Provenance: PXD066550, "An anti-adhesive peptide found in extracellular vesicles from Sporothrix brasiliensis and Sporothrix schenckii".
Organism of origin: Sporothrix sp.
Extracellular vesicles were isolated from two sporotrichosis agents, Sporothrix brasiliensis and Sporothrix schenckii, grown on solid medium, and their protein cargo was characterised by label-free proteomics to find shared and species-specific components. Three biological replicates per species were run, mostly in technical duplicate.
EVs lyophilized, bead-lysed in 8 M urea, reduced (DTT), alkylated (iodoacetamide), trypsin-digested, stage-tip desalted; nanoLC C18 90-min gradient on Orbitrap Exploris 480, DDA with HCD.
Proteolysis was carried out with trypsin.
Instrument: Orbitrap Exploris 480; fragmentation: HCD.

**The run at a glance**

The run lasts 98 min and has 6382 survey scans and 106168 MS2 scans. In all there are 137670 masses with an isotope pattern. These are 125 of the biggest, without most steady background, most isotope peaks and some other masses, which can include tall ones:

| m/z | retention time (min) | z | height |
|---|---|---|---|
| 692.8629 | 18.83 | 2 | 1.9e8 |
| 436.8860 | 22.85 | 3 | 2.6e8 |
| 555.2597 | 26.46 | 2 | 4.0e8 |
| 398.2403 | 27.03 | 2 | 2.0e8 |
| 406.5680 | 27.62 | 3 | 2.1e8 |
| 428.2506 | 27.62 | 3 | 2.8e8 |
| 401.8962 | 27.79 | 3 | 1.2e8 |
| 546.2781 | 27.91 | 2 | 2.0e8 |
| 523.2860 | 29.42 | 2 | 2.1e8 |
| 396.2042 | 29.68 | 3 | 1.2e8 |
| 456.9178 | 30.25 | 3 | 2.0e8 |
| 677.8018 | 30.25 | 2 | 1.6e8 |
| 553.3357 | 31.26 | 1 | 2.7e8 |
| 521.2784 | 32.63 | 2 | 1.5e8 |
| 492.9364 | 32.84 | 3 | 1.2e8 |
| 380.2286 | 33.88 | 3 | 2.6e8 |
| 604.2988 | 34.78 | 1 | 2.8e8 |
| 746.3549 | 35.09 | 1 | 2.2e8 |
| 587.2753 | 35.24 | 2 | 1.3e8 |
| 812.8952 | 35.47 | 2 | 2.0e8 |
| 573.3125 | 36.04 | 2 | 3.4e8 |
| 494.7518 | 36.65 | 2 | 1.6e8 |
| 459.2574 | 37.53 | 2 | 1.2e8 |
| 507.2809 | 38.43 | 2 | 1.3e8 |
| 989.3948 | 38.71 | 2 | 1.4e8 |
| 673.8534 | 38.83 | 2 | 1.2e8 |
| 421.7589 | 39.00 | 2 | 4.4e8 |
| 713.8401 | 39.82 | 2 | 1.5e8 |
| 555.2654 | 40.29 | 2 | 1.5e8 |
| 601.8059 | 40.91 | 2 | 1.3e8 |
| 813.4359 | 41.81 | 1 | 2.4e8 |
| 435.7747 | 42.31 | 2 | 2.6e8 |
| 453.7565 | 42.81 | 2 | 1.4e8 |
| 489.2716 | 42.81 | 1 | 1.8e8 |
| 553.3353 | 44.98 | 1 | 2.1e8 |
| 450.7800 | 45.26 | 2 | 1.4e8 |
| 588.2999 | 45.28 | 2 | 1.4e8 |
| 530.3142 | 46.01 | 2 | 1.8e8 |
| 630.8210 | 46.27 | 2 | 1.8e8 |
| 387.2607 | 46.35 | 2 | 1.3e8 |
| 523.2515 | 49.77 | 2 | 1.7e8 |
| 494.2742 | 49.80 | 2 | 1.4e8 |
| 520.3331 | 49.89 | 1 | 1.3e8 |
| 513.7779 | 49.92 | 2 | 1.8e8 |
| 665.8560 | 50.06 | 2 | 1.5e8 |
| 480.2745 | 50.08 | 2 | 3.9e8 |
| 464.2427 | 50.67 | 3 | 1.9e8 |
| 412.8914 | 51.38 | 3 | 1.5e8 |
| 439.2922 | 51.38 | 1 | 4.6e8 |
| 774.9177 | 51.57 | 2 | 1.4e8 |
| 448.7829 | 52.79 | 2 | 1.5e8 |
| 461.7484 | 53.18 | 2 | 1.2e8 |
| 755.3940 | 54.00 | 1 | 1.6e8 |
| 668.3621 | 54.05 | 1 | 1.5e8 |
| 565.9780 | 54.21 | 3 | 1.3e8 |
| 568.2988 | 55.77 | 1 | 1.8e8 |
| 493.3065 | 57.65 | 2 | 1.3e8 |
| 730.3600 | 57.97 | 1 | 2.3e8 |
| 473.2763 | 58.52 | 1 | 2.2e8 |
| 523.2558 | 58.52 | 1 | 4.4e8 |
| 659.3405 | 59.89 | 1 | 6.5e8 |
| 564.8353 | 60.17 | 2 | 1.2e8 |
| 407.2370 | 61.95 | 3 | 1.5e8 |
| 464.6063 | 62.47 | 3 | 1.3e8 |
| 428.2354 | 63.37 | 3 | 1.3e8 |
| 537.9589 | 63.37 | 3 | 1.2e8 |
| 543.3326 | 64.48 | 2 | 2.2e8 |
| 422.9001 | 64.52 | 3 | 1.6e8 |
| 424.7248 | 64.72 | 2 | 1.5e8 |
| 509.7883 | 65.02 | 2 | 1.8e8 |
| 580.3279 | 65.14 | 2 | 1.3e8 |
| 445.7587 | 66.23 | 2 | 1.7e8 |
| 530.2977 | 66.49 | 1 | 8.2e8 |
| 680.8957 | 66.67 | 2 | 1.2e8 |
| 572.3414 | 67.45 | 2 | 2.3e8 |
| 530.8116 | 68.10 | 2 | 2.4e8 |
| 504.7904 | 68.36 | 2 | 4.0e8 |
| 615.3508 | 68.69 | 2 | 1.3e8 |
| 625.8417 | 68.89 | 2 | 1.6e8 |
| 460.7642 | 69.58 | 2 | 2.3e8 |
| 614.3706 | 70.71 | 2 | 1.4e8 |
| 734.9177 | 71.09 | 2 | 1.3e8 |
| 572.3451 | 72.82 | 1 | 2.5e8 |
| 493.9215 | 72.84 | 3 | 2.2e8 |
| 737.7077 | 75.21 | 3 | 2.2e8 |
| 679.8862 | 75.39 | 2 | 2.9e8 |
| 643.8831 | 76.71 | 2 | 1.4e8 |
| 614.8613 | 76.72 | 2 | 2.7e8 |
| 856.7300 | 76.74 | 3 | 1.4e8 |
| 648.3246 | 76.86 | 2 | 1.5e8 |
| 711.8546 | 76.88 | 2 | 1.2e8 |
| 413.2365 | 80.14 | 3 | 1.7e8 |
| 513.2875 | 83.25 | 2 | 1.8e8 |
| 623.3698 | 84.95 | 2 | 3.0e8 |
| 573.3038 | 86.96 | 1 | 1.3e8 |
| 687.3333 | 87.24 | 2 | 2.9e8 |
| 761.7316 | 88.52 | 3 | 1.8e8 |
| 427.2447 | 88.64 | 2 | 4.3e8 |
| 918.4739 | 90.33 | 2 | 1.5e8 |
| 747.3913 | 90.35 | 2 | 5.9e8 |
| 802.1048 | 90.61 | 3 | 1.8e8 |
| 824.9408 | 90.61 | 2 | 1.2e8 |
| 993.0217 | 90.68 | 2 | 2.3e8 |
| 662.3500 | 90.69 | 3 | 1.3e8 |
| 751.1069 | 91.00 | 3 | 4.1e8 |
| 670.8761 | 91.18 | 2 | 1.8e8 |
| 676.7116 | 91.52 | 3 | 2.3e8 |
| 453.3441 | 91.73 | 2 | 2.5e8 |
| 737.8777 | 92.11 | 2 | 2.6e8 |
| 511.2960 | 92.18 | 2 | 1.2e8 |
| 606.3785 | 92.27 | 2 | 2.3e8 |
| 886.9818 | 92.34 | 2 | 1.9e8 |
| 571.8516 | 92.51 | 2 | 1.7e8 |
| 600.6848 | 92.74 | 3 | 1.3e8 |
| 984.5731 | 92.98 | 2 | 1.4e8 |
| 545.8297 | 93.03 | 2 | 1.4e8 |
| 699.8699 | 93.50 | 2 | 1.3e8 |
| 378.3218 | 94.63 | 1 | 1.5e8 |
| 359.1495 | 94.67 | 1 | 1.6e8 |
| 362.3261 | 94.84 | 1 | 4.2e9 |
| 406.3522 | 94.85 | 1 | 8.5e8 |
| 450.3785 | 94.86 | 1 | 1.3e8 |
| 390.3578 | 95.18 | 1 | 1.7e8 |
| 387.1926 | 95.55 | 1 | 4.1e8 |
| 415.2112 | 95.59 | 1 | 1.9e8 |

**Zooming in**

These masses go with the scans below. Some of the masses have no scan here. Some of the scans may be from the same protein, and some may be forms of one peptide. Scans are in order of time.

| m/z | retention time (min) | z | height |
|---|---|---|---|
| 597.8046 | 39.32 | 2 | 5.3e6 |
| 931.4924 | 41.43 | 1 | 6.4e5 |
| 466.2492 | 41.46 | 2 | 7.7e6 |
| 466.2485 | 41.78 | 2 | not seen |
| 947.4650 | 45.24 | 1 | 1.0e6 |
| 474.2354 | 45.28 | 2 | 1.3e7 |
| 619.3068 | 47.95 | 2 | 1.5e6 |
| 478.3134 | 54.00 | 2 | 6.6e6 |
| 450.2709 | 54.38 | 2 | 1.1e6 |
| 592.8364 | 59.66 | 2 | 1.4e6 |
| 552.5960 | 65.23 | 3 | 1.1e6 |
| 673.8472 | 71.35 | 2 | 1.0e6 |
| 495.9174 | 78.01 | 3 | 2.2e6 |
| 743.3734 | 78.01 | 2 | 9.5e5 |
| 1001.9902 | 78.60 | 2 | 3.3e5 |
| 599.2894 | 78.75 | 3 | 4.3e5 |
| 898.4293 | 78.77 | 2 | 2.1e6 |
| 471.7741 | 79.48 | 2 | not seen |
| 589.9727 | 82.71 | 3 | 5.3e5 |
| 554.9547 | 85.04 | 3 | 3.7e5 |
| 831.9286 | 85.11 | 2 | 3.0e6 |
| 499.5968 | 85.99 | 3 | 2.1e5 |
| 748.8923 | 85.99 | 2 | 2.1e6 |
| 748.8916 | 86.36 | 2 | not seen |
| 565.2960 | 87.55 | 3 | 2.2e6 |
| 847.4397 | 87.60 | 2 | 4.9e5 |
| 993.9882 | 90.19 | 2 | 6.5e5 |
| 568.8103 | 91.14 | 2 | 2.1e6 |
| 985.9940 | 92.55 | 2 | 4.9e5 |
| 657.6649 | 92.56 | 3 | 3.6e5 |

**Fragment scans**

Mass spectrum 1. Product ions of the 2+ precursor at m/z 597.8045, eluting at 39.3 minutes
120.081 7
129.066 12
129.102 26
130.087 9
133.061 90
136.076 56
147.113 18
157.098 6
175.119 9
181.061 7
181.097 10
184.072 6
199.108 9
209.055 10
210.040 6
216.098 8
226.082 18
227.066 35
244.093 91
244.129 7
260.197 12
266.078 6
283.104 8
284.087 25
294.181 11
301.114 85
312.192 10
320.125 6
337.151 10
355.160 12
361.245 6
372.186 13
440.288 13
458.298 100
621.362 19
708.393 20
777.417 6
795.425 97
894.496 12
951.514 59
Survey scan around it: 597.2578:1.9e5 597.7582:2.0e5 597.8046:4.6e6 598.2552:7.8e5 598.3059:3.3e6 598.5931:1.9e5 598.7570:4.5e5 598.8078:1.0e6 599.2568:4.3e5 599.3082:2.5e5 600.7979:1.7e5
Peptide call: DQGVSSYPTIK [confident, 99%]
Source protein: protein disulfide-isomerase (ERP38, A0ABP0C709, Sporothrix eucalyptigena)
Assignments:
147.11	y1
260.20	y2
361.25	y3
458.30	y4
621.36	y5
708.39	y6
795.43	y7
894.50	y8
951.51	y9
244.09	b2
301.11	b3
129.10	y1-H2O
130.09	y1-NH3
440.29	y4-H2O
777.42	y7-H2O
226.08	b2-H2O
227.07	b2-NH3
283.10	b3-H2O
284.09	b3-NH3
216.10	a2
157.10	int(GV)
181.10	int(PT-H2O)
199.11	int(PT)
244.13	int(GVS)
294.18	int(PTI-H2O)
312.19	int(PTI)
372.19	int(QGVS)
136.08	Y immonium

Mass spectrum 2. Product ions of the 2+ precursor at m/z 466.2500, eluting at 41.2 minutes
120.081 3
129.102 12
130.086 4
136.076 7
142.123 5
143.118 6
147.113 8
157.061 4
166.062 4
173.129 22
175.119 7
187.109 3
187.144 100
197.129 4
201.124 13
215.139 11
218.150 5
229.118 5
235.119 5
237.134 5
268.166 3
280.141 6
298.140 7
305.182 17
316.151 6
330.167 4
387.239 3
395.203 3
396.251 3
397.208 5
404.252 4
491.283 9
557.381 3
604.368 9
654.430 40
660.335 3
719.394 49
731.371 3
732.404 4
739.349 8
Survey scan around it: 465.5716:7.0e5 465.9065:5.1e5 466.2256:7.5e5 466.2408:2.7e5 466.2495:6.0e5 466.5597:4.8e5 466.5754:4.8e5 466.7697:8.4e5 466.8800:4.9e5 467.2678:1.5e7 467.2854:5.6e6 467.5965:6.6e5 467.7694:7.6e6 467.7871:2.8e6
Peptide call: SLAPTWEK [probable, 90%]
Source protein: a variant or close relative of protein disulfide-isomerase (ERP38, A0ABP0C709, Sporothrix eucalyptigena)
Assignments:
147.11	y1
660.34	y5
731.37	y6
201.12	b2
129.10	y1-H2O
130.09	y1-NH3
173.13	a2

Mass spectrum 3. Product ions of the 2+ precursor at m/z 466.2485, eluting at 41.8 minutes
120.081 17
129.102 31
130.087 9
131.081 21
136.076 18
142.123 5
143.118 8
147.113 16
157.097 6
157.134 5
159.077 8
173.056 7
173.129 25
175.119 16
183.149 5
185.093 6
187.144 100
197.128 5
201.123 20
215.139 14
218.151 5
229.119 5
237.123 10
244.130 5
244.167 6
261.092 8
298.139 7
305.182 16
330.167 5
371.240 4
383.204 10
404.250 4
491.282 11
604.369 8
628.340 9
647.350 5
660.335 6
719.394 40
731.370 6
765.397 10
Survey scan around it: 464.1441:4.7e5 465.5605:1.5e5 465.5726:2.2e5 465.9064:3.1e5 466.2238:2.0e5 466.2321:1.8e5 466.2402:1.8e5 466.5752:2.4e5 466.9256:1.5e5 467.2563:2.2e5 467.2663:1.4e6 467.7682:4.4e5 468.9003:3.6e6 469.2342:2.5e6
The same precursor as scan 2. The peaks in common include scan 2's b2, y1, y5 and y6.
Peptide call: SLAPTWEK [probable, 90%]
Source protein: a variant or close relative of protein disulfide-isomerase (ERP38, A0ABP0C709, Sporothrix eucalyptigena)
Assignments:
147.11	y1
660.34	y5
731.37	y6
201.12	b2
129.10	y1-H2O
130.09	y1-NH3
173.13	a2
244.17	a3

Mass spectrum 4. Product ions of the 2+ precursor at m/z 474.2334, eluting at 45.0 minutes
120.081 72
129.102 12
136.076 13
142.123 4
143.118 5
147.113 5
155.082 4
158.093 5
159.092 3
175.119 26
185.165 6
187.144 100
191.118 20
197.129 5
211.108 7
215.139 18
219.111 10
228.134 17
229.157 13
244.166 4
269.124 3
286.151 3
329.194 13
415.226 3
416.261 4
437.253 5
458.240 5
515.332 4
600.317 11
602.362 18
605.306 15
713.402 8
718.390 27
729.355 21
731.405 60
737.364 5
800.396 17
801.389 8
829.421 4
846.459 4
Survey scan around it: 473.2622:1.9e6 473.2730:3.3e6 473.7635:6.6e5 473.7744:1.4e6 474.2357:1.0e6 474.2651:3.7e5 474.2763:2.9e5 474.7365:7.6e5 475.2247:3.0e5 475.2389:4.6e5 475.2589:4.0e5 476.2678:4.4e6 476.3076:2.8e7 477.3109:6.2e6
Peptide call: FAEYYVR [confident, 99%]
Source protein: protein disulfide-isomerase (ERP38, A0ABP0C709, Sporothrix eucalyptigena)
Assignments:
175.12	y1
437.25	y3
600.32	y4
729.36	y5
800.40	y6
219.11	b2
158.09	y1-NH3
191.12	a2
120.08	F immonium
136.08	Y immonium

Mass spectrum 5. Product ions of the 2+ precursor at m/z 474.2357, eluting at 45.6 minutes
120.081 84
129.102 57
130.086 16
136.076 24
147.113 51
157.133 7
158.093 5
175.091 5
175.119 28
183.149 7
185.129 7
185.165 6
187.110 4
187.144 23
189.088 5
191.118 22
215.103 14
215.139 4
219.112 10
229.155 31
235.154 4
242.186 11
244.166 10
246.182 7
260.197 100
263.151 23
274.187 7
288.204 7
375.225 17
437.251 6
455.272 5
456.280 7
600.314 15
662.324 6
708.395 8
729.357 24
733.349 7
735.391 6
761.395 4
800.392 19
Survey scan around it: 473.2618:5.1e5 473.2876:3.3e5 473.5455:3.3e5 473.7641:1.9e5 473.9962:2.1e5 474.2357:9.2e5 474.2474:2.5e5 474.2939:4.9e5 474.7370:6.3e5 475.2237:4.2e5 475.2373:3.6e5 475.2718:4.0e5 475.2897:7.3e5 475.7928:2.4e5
The same precursor as scan 4. Recurring here: that scan's b2, y1, y3, y4, y5 and y6.
Peptide call: FAEYYVR [confident, 99%]
Source protein: protein disulfide-isomerase (ERP38, A0ABP0C709, Sporothrix eucalyptigena)
Assignments:
175.12	y1
274.19	y2
437.25	y3
600.31	y4
729.36	y5
800.39	y6
219.11	b2
158.09	y1-NH3
191.12	a2
120.08	F immonium
136.08	Y immonium

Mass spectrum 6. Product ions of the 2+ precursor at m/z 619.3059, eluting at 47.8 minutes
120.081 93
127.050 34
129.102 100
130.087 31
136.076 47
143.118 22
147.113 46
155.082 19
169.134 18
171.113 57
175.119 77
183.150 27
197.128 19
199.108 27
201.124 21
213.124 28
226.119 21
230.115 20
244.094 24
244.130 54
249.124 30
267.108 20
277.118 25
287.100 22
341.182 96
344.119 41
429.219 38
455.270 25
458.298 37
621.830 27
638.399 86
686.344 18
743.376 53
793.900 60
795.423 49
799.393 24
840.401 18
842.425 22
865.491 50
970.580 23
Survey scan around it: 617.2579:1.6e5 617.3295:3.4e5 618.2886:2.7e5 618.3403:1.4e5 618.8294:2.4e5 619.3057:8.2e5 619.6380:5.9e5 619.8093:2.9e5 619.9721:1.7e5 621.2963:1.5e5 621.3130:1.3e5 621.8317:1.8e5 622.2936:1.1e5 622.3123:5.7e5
Compared with scan 1, this peptide measures about 43.00 Da heavier. The peaks in common include that scan's y1, y4 and y7. Moved by the same mass: that scan's b2 to 287.10, b3 to 344.12.
Peptide call: (carb)-DQGVSSYPTIK [probable, 85%]
Source protein: protein disulfide-isomerase (ERP38, A0ABP0C709, Sporothrix eucalyptigena)
Assignments:
147.11	y1
458.30	y4
795.42	y7
287.10	b2
344.12	b3
129.10	y1-H2O
130.09	y1-NH3
136.08	Y immonium

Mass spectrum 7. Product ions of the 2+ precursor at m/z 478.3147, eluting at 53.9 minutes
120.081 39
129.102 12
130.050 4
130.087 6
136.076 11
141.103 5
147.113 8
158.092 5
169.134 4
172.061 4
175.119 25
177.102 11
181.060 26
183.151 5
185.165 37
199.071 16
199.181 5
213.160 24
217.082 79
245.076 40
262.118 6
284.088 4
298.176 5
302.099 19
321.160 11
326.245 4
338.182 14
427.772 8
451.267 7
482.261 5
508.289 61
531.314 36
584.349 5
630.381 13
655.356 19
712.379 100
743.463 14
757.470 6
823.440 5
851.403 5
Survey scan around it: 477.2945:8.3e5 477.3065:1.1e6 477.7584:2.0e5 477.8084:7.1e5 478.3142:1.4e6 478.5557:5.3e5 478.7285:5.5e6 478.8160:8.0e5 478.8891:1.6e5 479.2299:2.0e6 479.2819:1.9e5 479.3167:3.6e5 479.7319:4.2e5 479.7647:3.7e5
Peptide call: VLIVPISSK [confident, 99%]
Source protein: glycine--tRNA ligase (GRS1, A0ABP0B109, Sporothrix eucalyptigena)
Assignments:
147.11	y1
531.31	y5
630.38	y6
743.46	y7
213.16	b2
326.25	b3
129.10	y1-H2O
130.09	y1-NH3
185.17	a2

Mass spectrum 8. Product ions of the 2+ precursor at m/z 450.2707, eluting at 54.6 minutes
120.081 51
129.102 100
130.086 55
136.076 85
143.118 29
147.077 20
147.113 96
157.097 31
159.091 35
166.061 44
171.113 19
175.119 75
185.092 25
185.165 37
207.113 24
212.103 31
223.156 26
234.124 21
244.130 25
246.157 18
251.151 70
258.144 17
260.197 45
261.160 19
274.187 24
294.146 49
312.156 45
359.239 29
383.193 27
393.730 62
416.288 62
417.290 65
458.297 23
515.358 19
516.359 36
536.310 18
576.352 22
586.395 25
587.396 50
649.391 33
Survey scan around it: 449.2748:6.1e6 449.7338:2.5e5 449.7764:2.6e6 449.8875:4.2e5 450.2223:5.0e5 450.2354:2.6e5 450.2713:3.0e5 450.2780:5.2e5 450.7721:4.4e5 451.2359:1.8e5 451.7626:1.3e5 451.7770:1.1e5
Peptide call: IHLFLEK [confident, 99%]
Source protein: glycine--tRNA ligase (GRS1, A0ABP0B109, Sporothrix eucalyptigena)
Assignments:
147.11	y1
536.31	y4
649.39	y5
393.73	y6++
251.15	b2
129.10	y1-H2O
130.09	y1-NH3
258.14	y2-H2O
223.16	a2
120.08	F immonium

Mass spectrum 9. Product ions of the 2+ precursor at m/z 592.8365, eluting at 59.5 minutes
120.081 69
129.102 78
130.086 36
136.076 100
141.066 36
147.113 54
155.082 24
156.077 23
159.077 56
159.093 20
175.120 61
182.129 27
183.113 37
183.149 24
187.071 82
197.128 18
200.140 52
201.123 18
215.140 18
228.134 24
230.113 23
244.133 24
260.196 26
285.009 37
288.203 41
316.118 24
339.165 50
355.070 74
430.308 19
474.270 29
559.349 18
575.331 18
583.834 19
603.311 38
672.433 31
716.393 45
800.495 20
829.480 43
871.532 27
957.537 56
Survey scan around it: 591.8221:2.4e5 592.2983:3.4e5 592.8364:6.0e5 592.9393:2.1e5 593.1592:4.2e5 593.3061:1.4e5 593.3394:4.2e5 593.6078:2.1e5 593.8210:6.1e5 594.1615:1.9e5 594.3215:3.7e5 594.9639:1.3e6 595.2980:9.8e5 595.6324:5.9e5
Peptide call: QVQLLEGEIR [confident, 99%]
Source protein: Serine/threonine-protein phosphatase (GLC7, A0ABP0BM04, Sporothrix eucalyptigena)
Assignments:
175.12	y1
288.20	y2
474.27	y4
603.31	y5
716.39	y6
829.48	y7
957.54	y8
228.13	b2
339.17	b3-NH3
200.14	a2
583.83	precursor-H2O++

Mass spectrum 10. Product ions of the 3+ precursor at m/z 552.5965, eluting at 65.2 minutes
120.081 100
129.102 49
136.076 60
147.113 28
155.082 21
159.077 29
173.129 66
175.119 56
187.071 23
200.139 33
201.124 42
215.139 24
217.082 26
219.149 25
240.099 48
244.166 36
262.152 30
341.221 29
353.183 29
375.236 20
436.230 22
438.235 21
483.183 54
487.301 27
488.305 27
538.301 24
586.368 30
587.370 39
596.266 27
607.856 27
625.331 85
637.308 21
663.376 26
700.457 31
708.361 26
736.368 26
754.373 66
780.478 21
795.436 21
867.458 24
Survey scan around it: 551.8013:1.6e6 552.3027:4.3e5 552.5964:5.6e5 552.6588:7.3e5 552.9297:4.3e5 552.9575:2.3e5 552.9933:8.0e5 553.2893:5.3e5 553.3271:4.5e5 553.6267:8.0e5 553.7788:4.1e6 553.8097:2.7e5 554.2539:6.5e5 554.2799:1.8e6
Peptide call: AHQVVEDGYEFFSK [possible, 40%]
Source protein: Serine/threonine-protein phosphatase (GLC7, A0ABP0BM04, Sporothrix eucalyptigena), if the peptide is right
Assignments:
147.11	y1
436.23	b4
129.10	y1-H2O
120.08	F immonium
136.08	Y immonium

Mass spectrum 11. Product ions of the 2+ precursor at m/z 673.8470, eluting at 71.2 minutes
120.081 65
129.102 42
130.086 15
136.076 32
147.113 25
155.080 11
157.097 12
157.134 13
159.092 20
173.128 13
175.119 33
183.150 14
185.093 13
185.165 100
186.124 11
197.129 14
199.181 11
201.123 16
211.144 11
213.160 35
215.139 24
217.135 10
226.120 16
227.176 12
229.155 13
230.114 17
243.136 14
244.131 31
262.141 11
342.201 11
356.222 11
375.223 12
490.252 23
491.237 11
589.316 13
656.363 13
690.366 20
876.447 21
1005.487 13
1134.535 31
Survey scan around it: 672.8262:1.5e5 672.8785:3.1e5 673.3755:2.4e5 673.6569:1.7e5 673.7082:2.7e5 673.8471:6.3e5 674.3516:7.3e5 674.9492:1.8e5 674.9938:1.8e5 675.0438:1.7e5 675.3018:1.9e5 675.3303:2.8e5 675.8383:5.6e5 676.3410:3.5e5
Peptide call: VIEEWTAE(me)IDK [probable, 90%]
Source protein: a variant or close relative of glycine--tRNA ligase (GRS1, A0ABP0B109, Sporothrix eucalyptigena)
Assignments:
147.11	y1
262.14	y2
375.22	y3
589.32	y5
690.37	y6
876.45	y7
1005.49	y8
1134.54	y9
213.16	b2
342.20	b3
129.10	y1-H2O
130.09	y1-NH3
244.13	y2-H2O
185.17	a2
215.14	int(IE-CO)
243.14	int(IE)
159.09	W immonium

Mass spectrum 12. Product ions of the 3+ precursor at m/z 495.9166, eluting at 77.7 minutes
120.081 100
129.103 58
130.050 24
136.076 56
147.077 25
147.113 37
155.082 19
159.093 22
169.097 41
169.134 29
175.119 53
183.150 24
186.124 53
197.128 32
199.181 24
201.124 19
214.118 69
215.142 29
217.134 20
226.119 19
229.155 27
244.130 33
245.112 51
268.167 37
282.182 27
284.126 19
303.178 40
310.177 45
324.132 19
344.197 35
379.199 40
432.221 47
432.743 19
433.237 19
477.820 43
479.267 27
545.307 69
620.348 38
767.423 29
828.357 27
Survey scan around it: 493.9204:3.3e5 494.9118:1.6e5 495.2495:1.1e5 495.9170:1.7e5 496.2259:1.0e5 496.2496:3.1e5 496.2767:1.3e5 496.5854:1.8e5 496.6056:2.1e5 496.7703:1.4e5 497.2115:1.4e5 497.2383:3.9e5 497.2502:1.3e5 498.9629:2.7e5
Peptide call: ADHFVEEILEQR [confident, 99%]
Source protein: a variant or close relative of glycine--tRNA ligase (GRS1, A0ABP0B109, Sporothrix eucalyptigena)
Assignments:
175.12	y1
303.18	y2
432.22	y3
545.31	y4
324.13	b3
828.36	b7
120.08	F immonium

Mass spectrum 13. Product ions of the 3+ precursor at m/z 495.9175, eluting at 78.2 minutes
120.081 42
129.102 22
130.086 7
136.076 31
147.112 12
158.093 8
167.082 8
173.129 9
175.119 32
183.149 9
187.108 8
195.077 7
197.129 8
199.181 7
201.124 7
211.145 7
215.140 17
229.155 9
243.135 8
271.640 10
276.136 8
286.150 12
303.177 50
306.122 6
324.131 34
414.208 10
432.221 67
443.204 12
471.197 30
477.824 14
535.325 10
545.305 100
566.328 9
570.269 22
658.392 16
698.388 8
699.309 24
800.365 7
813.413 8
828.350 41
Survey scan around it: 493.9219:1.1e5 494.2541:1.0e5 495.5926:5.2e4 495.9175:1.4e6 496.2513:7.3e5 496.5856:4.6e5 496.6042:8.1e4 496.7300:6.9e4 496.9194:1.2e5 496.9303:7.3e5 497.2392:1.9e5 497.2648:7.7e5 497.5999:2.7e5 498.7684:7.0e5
The same precursor as scan 12. Shared peaks include that scan's b3, b7, y1, y2, y3 and y4.
Peptide call: ADHFVEEILEQR [confident, 99%]
Source protein: a variant or close relative of glycine--tRNA ligase (GRS1, A0ABP0B109, Sporothrix eucalyptigena)
Assignments:
175.12	y1
303.18	y2
432.22	y3
545.31	y4
658.39	y5
324.13	b3
471.20	b4
570.27	b5
699.31	b6
828.35	b7
158.09	y1-NH3
286.15	y2-NH3
414.21	y3-H2O
306.12	b3-H2O
443.20	a4
215.14	int(EI-CO)
243.14	int(EI)
120.08	F immonium

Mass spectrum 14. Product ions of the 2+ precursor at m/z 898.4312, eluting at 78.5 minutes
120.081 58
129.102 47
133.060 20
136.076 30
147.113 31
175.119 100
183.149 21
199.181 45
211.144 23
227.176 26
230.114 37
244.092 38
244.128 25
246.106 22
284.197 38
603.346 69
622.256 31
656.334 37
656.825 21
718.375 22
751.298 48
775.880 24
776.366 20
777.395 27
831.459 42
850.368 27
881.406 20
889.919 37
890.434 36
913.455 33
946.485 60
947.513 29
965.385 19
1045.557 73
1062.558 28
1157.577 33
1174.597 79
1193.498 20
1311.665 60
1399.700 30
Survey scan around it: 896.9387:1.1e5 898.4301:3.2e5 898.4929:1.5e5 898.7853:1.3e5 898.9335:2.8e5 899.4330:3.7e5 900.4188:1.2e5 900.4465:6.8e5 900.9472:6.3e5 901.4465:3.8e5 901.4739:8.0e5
Peptide call: (ac)-ADQQHEVDLDSIIDR [confident, 99%]
Source protein: Serine/threonine-protein phosphatase (GLC7, A0ABP0BM04, Sporothrix eucalyptigena)
Assignments:
175.12	y1
603.35	y5
718.38	y6
831.46	y7
946.49	y8
1045.56	y9
1174.60	y10
1311.67	y11
656.33	y11++
622.26	b5
751.30	b6
850.37	b7
965.39	b8
1193.50	b10
1157.58	y10-NH3
775.88	y13-NH3++
889.92	precursor-NH3++
199.18	int(II-CO)
227.18	int(II)
244.09	int(DQ)

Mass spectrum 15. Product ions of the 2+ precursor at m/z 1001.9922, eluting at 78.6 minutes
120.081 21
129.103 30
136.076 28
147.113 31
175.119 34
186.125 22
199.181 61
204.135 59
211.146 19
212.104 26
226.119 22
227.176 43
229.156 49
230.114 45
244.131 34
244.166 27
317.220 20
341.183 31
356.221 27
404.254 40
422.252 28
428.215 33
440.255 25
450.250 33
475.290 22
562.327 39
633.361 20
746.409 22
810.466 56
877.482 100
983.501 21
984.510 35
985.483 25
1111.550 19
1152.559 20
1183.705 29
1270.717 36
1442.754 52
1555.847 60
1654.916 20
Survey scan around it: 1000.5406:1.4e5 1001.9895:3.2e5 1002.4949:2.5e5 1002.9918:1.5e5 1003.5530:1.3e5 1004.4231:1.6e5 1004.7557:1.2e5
Peptide call: LLEFNM(ox)QSM(ox)PFASASIGK [probable, 90%]
Source protein: glycine--tRNA ligase (GRS1, A0ABP0B109, Sporothrix eucalyptigena)
Assignments:
147.11	y1
204.14	y2
317.22	y3
404.25	y4
475.29	y5
562.33	y6
633.36	y7
877.48	y9
1111.55	y11
227.18	b2
356.22	b3
129.10	y1-H2O
186.13	y2-H2O
199.18	a2
212.10	int(ASA-H2O)
230.11	int(ASA)
120.08	F immonium

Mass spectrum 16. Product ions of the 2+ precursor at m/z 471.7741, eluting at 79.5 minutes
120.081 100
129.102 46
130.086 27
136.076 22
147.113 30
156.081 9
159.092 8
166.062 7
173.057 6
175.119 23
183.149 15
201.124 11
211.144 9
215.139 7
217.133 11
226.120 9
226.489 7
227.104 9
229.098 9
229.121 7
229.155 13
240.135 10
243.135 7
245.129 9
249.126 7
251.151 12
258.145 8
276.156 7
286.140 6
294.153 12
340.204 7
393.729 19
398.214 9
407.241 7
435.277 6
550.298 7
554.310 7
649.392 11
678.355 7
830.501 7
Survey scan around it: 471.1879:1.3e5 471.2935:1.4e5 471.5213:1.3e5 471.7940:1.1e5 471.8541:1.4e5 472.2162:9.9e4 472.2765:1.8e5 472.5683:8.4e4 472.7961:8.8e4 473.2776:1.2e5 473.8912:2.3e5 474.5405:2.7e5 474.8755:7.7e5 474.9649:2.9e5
Relative to scan 8, this peptide measures about 43.01 Da heavier. Recurring here: scan 8's y1, y5 and y6++. Moved by the same mass: scan 8's b2 to 294.15.
Peptide call: (carb)-IHLFLEK [probable, 90%]
Source protein: glycine--tRNA ligase (GRS1, A0ABP0B109, Sporothrix eucalyptigena)
Assignments:
147.11	y1
276.16	y2
649.39	y5
393.73	y6++
294.15	b2
407.24	b3
554.31	b4
130.09	y1-NH3
258.15	y2-H2O
129.10	a1
215.14	int(LE-CO)
243.14	int(LE)
251.15	int(HL)
120.08	F immonium

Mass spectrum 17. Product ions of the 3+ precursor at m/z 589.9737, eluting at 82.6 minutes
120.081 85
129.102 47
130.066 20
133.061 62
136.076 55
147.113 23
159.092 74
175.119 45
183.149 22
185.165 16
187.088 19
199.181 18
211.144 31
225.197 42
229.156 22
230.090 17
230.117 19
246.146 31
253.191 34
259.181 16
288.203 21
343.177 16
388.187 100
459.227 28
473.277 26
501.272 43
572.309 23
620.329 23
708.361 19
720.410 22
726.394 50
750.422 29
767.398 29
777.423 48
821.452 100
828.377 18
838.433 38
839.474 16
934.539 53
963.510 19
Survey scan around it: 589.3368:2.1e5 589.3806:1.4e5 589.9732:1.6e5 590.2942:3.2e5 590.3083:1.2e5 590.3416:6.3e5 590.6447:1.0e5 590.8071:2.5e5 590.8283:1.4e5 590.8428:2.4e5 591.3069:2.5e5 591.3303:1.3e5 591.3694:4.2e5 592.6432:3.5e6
Peptide call: DRVVDNETLGYFLAR [probable, 90%]
Source protein: glycine--tRNA ligase (GRS1, A0ABP0B109, Sporothrix eucalyptigena)
Assignments:
175.12	y1
726.39	y6
839.47	y7
828.38	b7
120.08	F immonium
136.08	Y immonium

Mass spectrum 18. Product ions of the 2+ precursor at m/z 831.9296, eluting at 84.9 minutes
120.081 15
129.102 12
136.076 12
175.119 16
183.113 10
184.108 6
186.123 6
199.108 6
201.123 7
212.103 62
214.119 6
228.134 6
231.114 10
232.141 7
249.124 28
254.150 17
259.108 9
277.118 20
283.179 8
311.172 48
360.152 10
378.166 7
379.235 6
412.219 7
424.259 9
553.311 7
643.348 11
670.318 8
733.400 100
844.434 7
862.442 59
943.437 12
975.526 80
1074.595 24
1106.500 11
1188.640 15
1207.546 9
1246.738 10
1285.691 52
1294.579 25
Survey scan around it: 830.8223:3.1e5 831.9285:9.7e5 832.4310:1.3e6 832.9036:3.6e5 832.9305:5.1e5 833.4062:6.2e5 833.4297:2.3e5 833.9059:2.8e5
Peptide call: EFTPNVIEPSFGIGR [confident, 99%]
Source protein: glycine--tRNA ligase (GRS1, A0ABP0B109, Sporothrix eucalyptigena)
Assignments:
175.12	y1
232.14	y2
733.40	y7
862.44	y8
975.53	y9
1074.60	y10
1188.64	y11
1285.69	y12
643.35	y12++
277.12	b2
378.17	b3
844.43	y8-H2O
259.11	b2-H2O
360.15	b3-H2O
670.32	b6-H2O
249.12	a2
184.11	int(PN-CO)
186.12	int(NV-CO)
199.11	int(TP)
212.10	int(PN)
214.12	int(NV)
228.13	int(GIG)
311.17	int(PNV)
412.22	int(TPNV)
424.26	int(PNVI)
120.08	F immonium
Further peaks fit a co-eluting peptide: ISAVSTYFETMPYR/2 at m/z 832.91, with b2 201.12, y7 943.44, y8 1106.50, y9 1207.55, y10 1294.58

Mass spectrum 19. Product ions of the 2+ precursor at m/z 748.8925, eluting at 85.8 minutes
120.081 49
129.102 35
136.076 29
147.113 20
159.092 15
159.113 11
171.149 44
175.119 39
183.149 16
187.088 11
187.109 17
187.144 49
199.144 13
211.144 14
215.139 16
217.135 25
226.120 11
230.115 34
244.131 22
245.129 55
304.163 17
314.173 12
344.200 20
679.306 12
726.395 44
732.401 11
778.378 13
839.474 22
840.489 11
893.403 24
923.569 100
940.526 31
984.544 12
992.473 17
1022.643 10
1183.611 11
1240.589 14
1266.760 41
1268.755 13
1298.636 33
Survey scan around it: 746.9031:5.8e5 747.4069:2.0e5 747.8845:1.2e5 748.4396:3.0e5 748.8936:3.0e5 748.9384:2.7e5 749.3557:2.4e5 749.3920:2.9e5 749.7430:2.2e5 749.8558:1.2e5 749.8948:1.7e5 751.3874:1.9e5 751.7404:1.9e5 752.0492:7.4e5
Compared with scan 17, this peptide measures about 271.13 Da lighter. Recurring here: scan 17's y1, y6 and y7.
Peptide call: VVDNETLGYFLAR [confident, 99%]
Source protein: glycine--tRNA ligase (GRS1, A0ABP0B109, Sporothrix eucalyptigena)
Assignments:
175.12	y1
726.40	y6
839.47	y7
940.53	y8
1183.61	y10
1298.64	y11
199.14	b2
314.17	b3
171.15	a2
120.08	F immonium
136.08	Y immonium

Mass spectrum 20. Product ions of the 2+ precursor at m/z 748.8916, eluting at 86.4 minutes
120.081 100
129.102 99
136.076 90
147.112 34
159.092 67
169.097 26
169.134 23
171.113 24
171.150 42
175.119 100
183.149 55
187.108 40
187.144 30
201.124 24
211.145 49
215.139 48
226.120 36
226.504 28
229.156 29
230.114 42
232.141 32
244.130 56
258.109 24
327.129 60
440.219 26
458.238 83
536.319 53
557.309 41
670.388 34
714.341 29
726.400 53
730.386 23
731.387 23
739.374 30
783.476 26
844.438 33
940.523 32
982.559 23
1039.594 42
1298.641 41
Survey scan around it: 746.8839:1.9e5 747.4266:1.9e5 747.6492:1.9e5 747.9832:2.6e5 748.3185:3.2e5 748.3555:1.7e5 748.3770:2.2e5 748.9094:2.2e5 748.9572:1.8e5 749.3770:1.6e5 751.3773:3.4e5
The same precursor as scan 19. Shared peaks include scan 19's y1, y6, y8 and y11.
Peptide call: VVDNETLGYFLAR [probable, 90%]
Source protein: glycine--tRNA ligase (GRS1, A0ABP0B109, Sporothrix eucalyptigena)
Assignments:
175.12	y1
726.40	y6
940.52	y8
1298.64	y11
171.15	a2
120.08	F immonium
136.08	Y immonium

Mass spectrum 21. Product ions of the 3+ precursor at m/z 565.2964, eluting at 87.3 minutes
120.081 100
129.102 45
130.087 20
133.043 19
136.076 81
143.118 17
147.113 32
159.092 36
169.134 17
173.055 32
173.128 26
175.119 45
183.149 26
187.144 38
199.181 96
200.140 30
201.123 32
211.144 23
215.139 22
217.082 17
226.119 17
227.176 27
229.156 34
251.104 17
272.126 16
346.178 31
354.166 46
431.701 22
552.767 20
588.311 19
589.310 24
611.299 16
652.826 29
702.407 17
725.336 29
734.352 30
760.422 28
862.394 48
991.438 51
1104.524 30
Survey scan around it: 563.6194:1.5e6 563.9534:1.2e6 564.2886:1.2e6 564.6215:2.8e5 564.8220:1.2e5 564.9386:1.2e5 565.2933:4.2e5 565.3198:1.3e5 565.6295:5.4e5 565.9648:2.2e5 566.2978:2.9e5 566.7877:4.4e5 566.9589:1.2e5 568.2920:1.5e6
Peptide call: ILYSLLEHNYWSR [confident, 99%]
Source protein: glycine--tRNA ligase (GRS1, A0ABP0B109, Sporothrix eucalyptigena)
Assignments:
175.12	y1
611.30	y4
725.34	y5
862.39	y6
431.70	y6++
991.44	y7
1104.52	y8
552.77	y8++
652.83	y10++
734.35	y11++
227.18	b2
354.17	y5-H2O++
199.18	a2
173.13	int(SL-CO)
201.12	int(SL)
251.10	int(YS)
136.08	Y immonium
159.09	W immonium

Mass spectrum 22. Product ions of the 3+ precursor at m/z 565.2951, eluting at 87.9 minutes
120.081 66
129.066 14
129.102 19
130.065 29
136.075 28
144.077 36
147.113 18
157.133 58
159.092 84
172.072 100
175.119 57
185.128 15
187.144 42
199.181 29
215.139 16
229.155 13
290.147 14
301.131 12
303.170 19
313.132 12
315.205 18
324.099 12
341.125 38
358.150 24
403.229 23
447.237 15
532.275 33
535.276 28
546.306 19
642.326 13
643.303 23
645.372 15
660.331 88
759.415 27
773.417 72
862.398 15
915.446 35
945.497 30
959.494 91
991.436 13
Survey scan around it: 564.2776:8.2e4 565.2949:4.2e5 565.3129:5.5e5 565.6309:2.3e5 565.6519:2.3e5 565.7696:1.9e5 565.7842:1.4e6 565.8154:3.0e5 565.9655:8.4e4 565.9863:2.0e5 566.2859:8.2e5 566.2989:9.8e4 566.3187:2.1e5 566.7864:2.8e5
The same precursor as scan 21. Recurring here: that scan's y1, y6 and y7.
Peptide call: ILYSLLEHNYWSR [probable, 90%]
Source protein: glycine--tRNA ligase (GRS1, A0ABP0B109, Sporothrix eucalyptigena)
Assignments:
175.12	y1
862.40	y6
991.44	y7
199.18	a2
136.08	Y immonium
159.09	W immonium

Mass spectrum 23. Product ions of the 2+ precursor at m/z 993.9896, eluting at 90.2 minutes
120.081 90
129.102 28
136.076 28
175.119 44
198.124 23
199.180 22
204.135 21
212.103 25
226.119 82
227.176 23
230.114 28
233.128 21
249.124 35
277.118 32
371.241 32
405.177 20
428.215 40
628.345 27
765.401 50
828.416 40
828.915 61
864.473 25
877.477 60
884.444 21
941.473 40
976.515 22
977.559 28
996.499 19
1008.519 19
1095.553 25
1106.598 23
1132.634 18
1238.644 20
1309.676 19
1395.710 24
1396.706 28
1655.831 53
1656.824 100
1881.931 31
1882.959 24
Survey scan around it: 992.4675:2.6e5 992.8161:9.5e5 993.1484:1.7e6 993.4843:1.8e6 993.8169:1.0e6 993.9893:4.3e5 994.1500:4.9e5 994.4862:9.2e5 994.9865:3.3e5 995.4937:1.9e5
Against scan 15, this peptide measures about 16.01 Da lighter. Recurring here: that scan's b2, y2 and y9. Moved by the same mass: that scan's y11 to 1095.55.
Peptide call: LLEFNM(ox)QSMPFASASIGK [probable, 90%]
Source protein: glycine--tRNA ligase (GRS1, A0ABP0B109, Sporothrix eucalyptigena)
Assignments:
204.14	y2
877.48	y9
1008.52	y10
1095.55	y11
227.18	b2
129.10	y1-H2O
199.18	a2
120.08	F immonium

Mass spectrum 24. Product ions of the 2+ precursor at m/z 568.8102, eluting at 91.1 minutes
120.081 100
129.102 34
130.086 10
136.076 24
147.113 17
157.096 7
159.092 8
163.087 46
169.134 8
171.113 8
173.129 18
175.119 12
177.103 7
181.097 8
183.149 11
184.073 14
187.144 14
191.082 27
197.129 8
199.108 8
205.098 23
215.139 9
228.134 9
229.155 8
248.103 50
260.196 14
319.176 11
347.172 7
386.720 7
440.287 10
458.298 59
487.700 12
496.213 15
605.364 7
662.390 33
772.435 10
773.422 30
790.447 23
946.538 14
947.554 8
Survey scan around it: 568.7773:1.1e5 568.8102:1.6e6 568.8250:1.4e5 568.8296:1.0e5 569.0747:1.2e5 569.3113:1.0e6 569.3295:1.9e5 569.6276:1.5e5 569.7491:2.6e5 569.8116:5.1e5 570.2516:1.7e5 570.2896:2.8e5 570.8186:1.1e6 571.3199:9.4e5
Peptide call: (carb)-FGVQGFPTLK [probable, 85%] or (carb)-FGVQGFPTIK [unlikely, 5%]
The I/L forms fit the peaks equally well.
Source protein: protein disulfide-isomerase (ERP38, A0ABP0C709, Sporothrix eucalyptigena)
Assignments, assuming the first:
147.11	y1
260.20	y2
458.30	y4
605.36	y5
662.39	y6
790.45	y7
946.54	y9
191.08	b1
248.10	b2
347.17	b3
129.10	y1-H2O
130.09	y1-NH3
440.29	y4-H2O
772.44	y7-H2O
773.42	y7-NH3
386.72	y7-H2O++
163.09	a1
319.18	a3
157.10	int(GV)
171.11	int(PT-CO)
177.10	int(GF-CO)
181.10	int(PT-H2O)
187.14	int(TL-CO)
197.13	int(TL-H2O)
199.11	int(PT)
205.10	int(GF)
215.14	int(TL)
228.13	int(VQ)
120.08	F immonium

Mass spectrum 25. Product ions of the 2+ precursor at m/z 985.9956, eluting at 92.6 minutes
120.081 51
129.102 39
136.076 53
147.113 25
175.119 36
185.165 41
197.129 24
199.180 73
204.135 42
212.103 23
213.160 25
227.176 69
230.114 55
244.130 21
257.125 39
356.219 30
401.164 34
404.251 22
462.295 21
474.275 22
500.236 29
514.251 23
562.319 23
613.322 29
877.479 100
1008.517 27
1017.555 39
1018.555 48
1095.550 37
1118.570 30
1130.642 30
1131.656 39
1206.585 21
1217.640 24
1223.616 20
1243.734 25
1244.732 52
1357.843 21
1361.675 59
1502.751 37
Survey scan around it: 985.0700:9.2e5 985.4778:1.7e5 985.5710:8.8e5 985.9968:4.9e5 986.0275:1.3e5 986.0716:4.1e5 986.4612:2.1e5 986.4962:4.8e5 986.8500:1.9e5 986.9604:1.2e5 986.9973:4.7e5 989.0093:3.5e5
Compared with scan 23, this peptide measures about 15.99 Da lighter. Shared peaks include scan 23's b2, y2, y9, y10 and y11.
Peptide call: LLEFNMQSMPFASASIGK [confident, 99%]
Source protein: glycine--tRNA ligase (GRS1, A0ABP0B109, Sporothrix eucalyptigena)
Assignments:
147.11	y1
204.14	y2
404.25	y4
562.32	y6
877.48	y9
1008.52	y10
1095.55	y11
1223.62	y12
227.18	b2
356.22	b3
129.10	y1-H2O
1206.59	y12-NH3
199.18	a2
212.10	int(ASA-H2O)
230.11	int(ASA)
120.08	F immonium

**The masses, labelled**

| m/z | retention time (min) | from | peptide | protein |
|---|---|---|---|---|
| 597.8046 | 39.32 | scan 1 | DQGVSSYPTIK | ERP38 |
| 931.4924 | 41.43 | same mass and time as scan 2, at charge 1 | SLAPTWEK | a variant or close relative of ERP38 |
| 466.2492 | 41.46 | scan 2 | SLAPTWEK | a variant or close relative of ERP38 |
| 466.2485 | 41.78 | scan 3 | SLAPTWEK | a variant or close relative of ERP38 |
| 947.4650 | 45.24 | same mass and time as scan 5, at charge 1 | FAEYYVR | ERP38 |
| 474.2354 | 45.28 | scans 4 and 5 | FAEYYVR | ERP38 |
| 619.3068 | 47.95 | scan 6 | (carb)-DQGVSSYPTIK | ERP38 |
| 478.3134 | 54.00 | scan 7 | VLIVPISSK | GRS1 |
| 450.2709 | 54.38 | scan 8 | IHLFLEK | GRS1 |
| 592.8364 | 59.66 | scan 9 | QVQLLEGEIR | GLC7 |
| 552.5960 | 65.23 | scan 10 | AHQVVEDGYEFFSK (only a guess) | GLC7, if the peptide is right |
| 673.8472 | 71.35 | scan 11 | VIEEWTAE(me)IDK | a variant or close relative of GRS1 |
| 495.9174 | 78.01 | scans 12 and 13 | ADHFVEEILEQR | a variant or close relative of GRS1 |
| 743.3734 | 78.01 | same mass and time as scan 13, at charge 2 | ADHFVEEILEQR | a variant or close relative of GRS1 |
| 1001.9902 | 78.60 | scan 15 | LLEFNM(ox)QSM(ox)PFASASIGK | GRS1 |
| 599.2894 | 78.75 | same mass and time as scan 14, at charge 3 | (ac)-ADQQHEVDLDSIIDR | GLC7 |
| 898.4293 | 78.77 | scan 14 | (ac)-ADQQHEVDLDSIIDR | GLC7 |
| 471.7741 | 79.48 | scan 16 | (carb)-IHLFLEK | GRS1 |
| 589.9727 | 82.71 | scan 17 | DRVVDNETLGYFLAR | GRS1 |
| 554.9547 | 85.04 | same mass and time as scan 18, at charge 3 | EFTPNVIEPSFGIGR | GRS1 |
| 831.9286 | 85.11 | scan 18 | EFTPNVIEPSFGIGR | GRS1 |
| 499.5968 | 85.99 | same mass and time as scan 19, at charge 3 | VVDNETLGYFLAR | GRS1 |
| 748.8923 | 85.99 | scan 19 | VVDNETLGYFLAR | GRS1 |
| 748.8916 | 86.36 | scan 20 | VVDNETLGYFLAR | GRS1 |
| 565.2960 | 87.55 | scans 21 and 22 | ILYSLLEHNYWSR | GRS1 |
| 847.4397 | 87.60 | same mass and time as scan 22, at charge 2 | ILYSLLEHNYWSR | GRS1 |
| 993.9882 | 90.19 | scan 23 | LLEFNM(ox)QSMPFASASIGK | GRS1 |
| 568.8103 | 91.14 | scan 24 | (carb)-FGVQGFPTLK | ERP38 |
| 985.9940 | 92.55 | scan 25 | LLEFNMQSMPFASASIGK | GRS1 |
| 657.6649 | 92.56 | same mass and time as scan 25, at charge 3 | LLEFNMQSMPFASASIGK | GRS1 |

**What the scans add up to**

- Scans 1, 2, 3, 4, 5, 6 and 24: 4 peptides of protein disulfide-isomerase (ERP38, A0ABP0C709, Sporothrix eucalyptigena) or of its close relatives.
- Scans 7, 8, 11, 12, 13, 15, 16, 17, 18, 19, 20, 21, 22, 23 and 25: 9 peptides of glycine--tRNA ligase (GRS1, A0ABP0B109, Sporothrix eucalyptigena) or of its close relatives.
- Scans 9 and 14: 2 peptides of Serine/threonine-protein phosphatase (GLC7, A0ABP0BM04, Sporothrix eucalyptigena). These scans cover residues 2-16 and 28-37 of its 321 residues. Scan 10 may belong here too.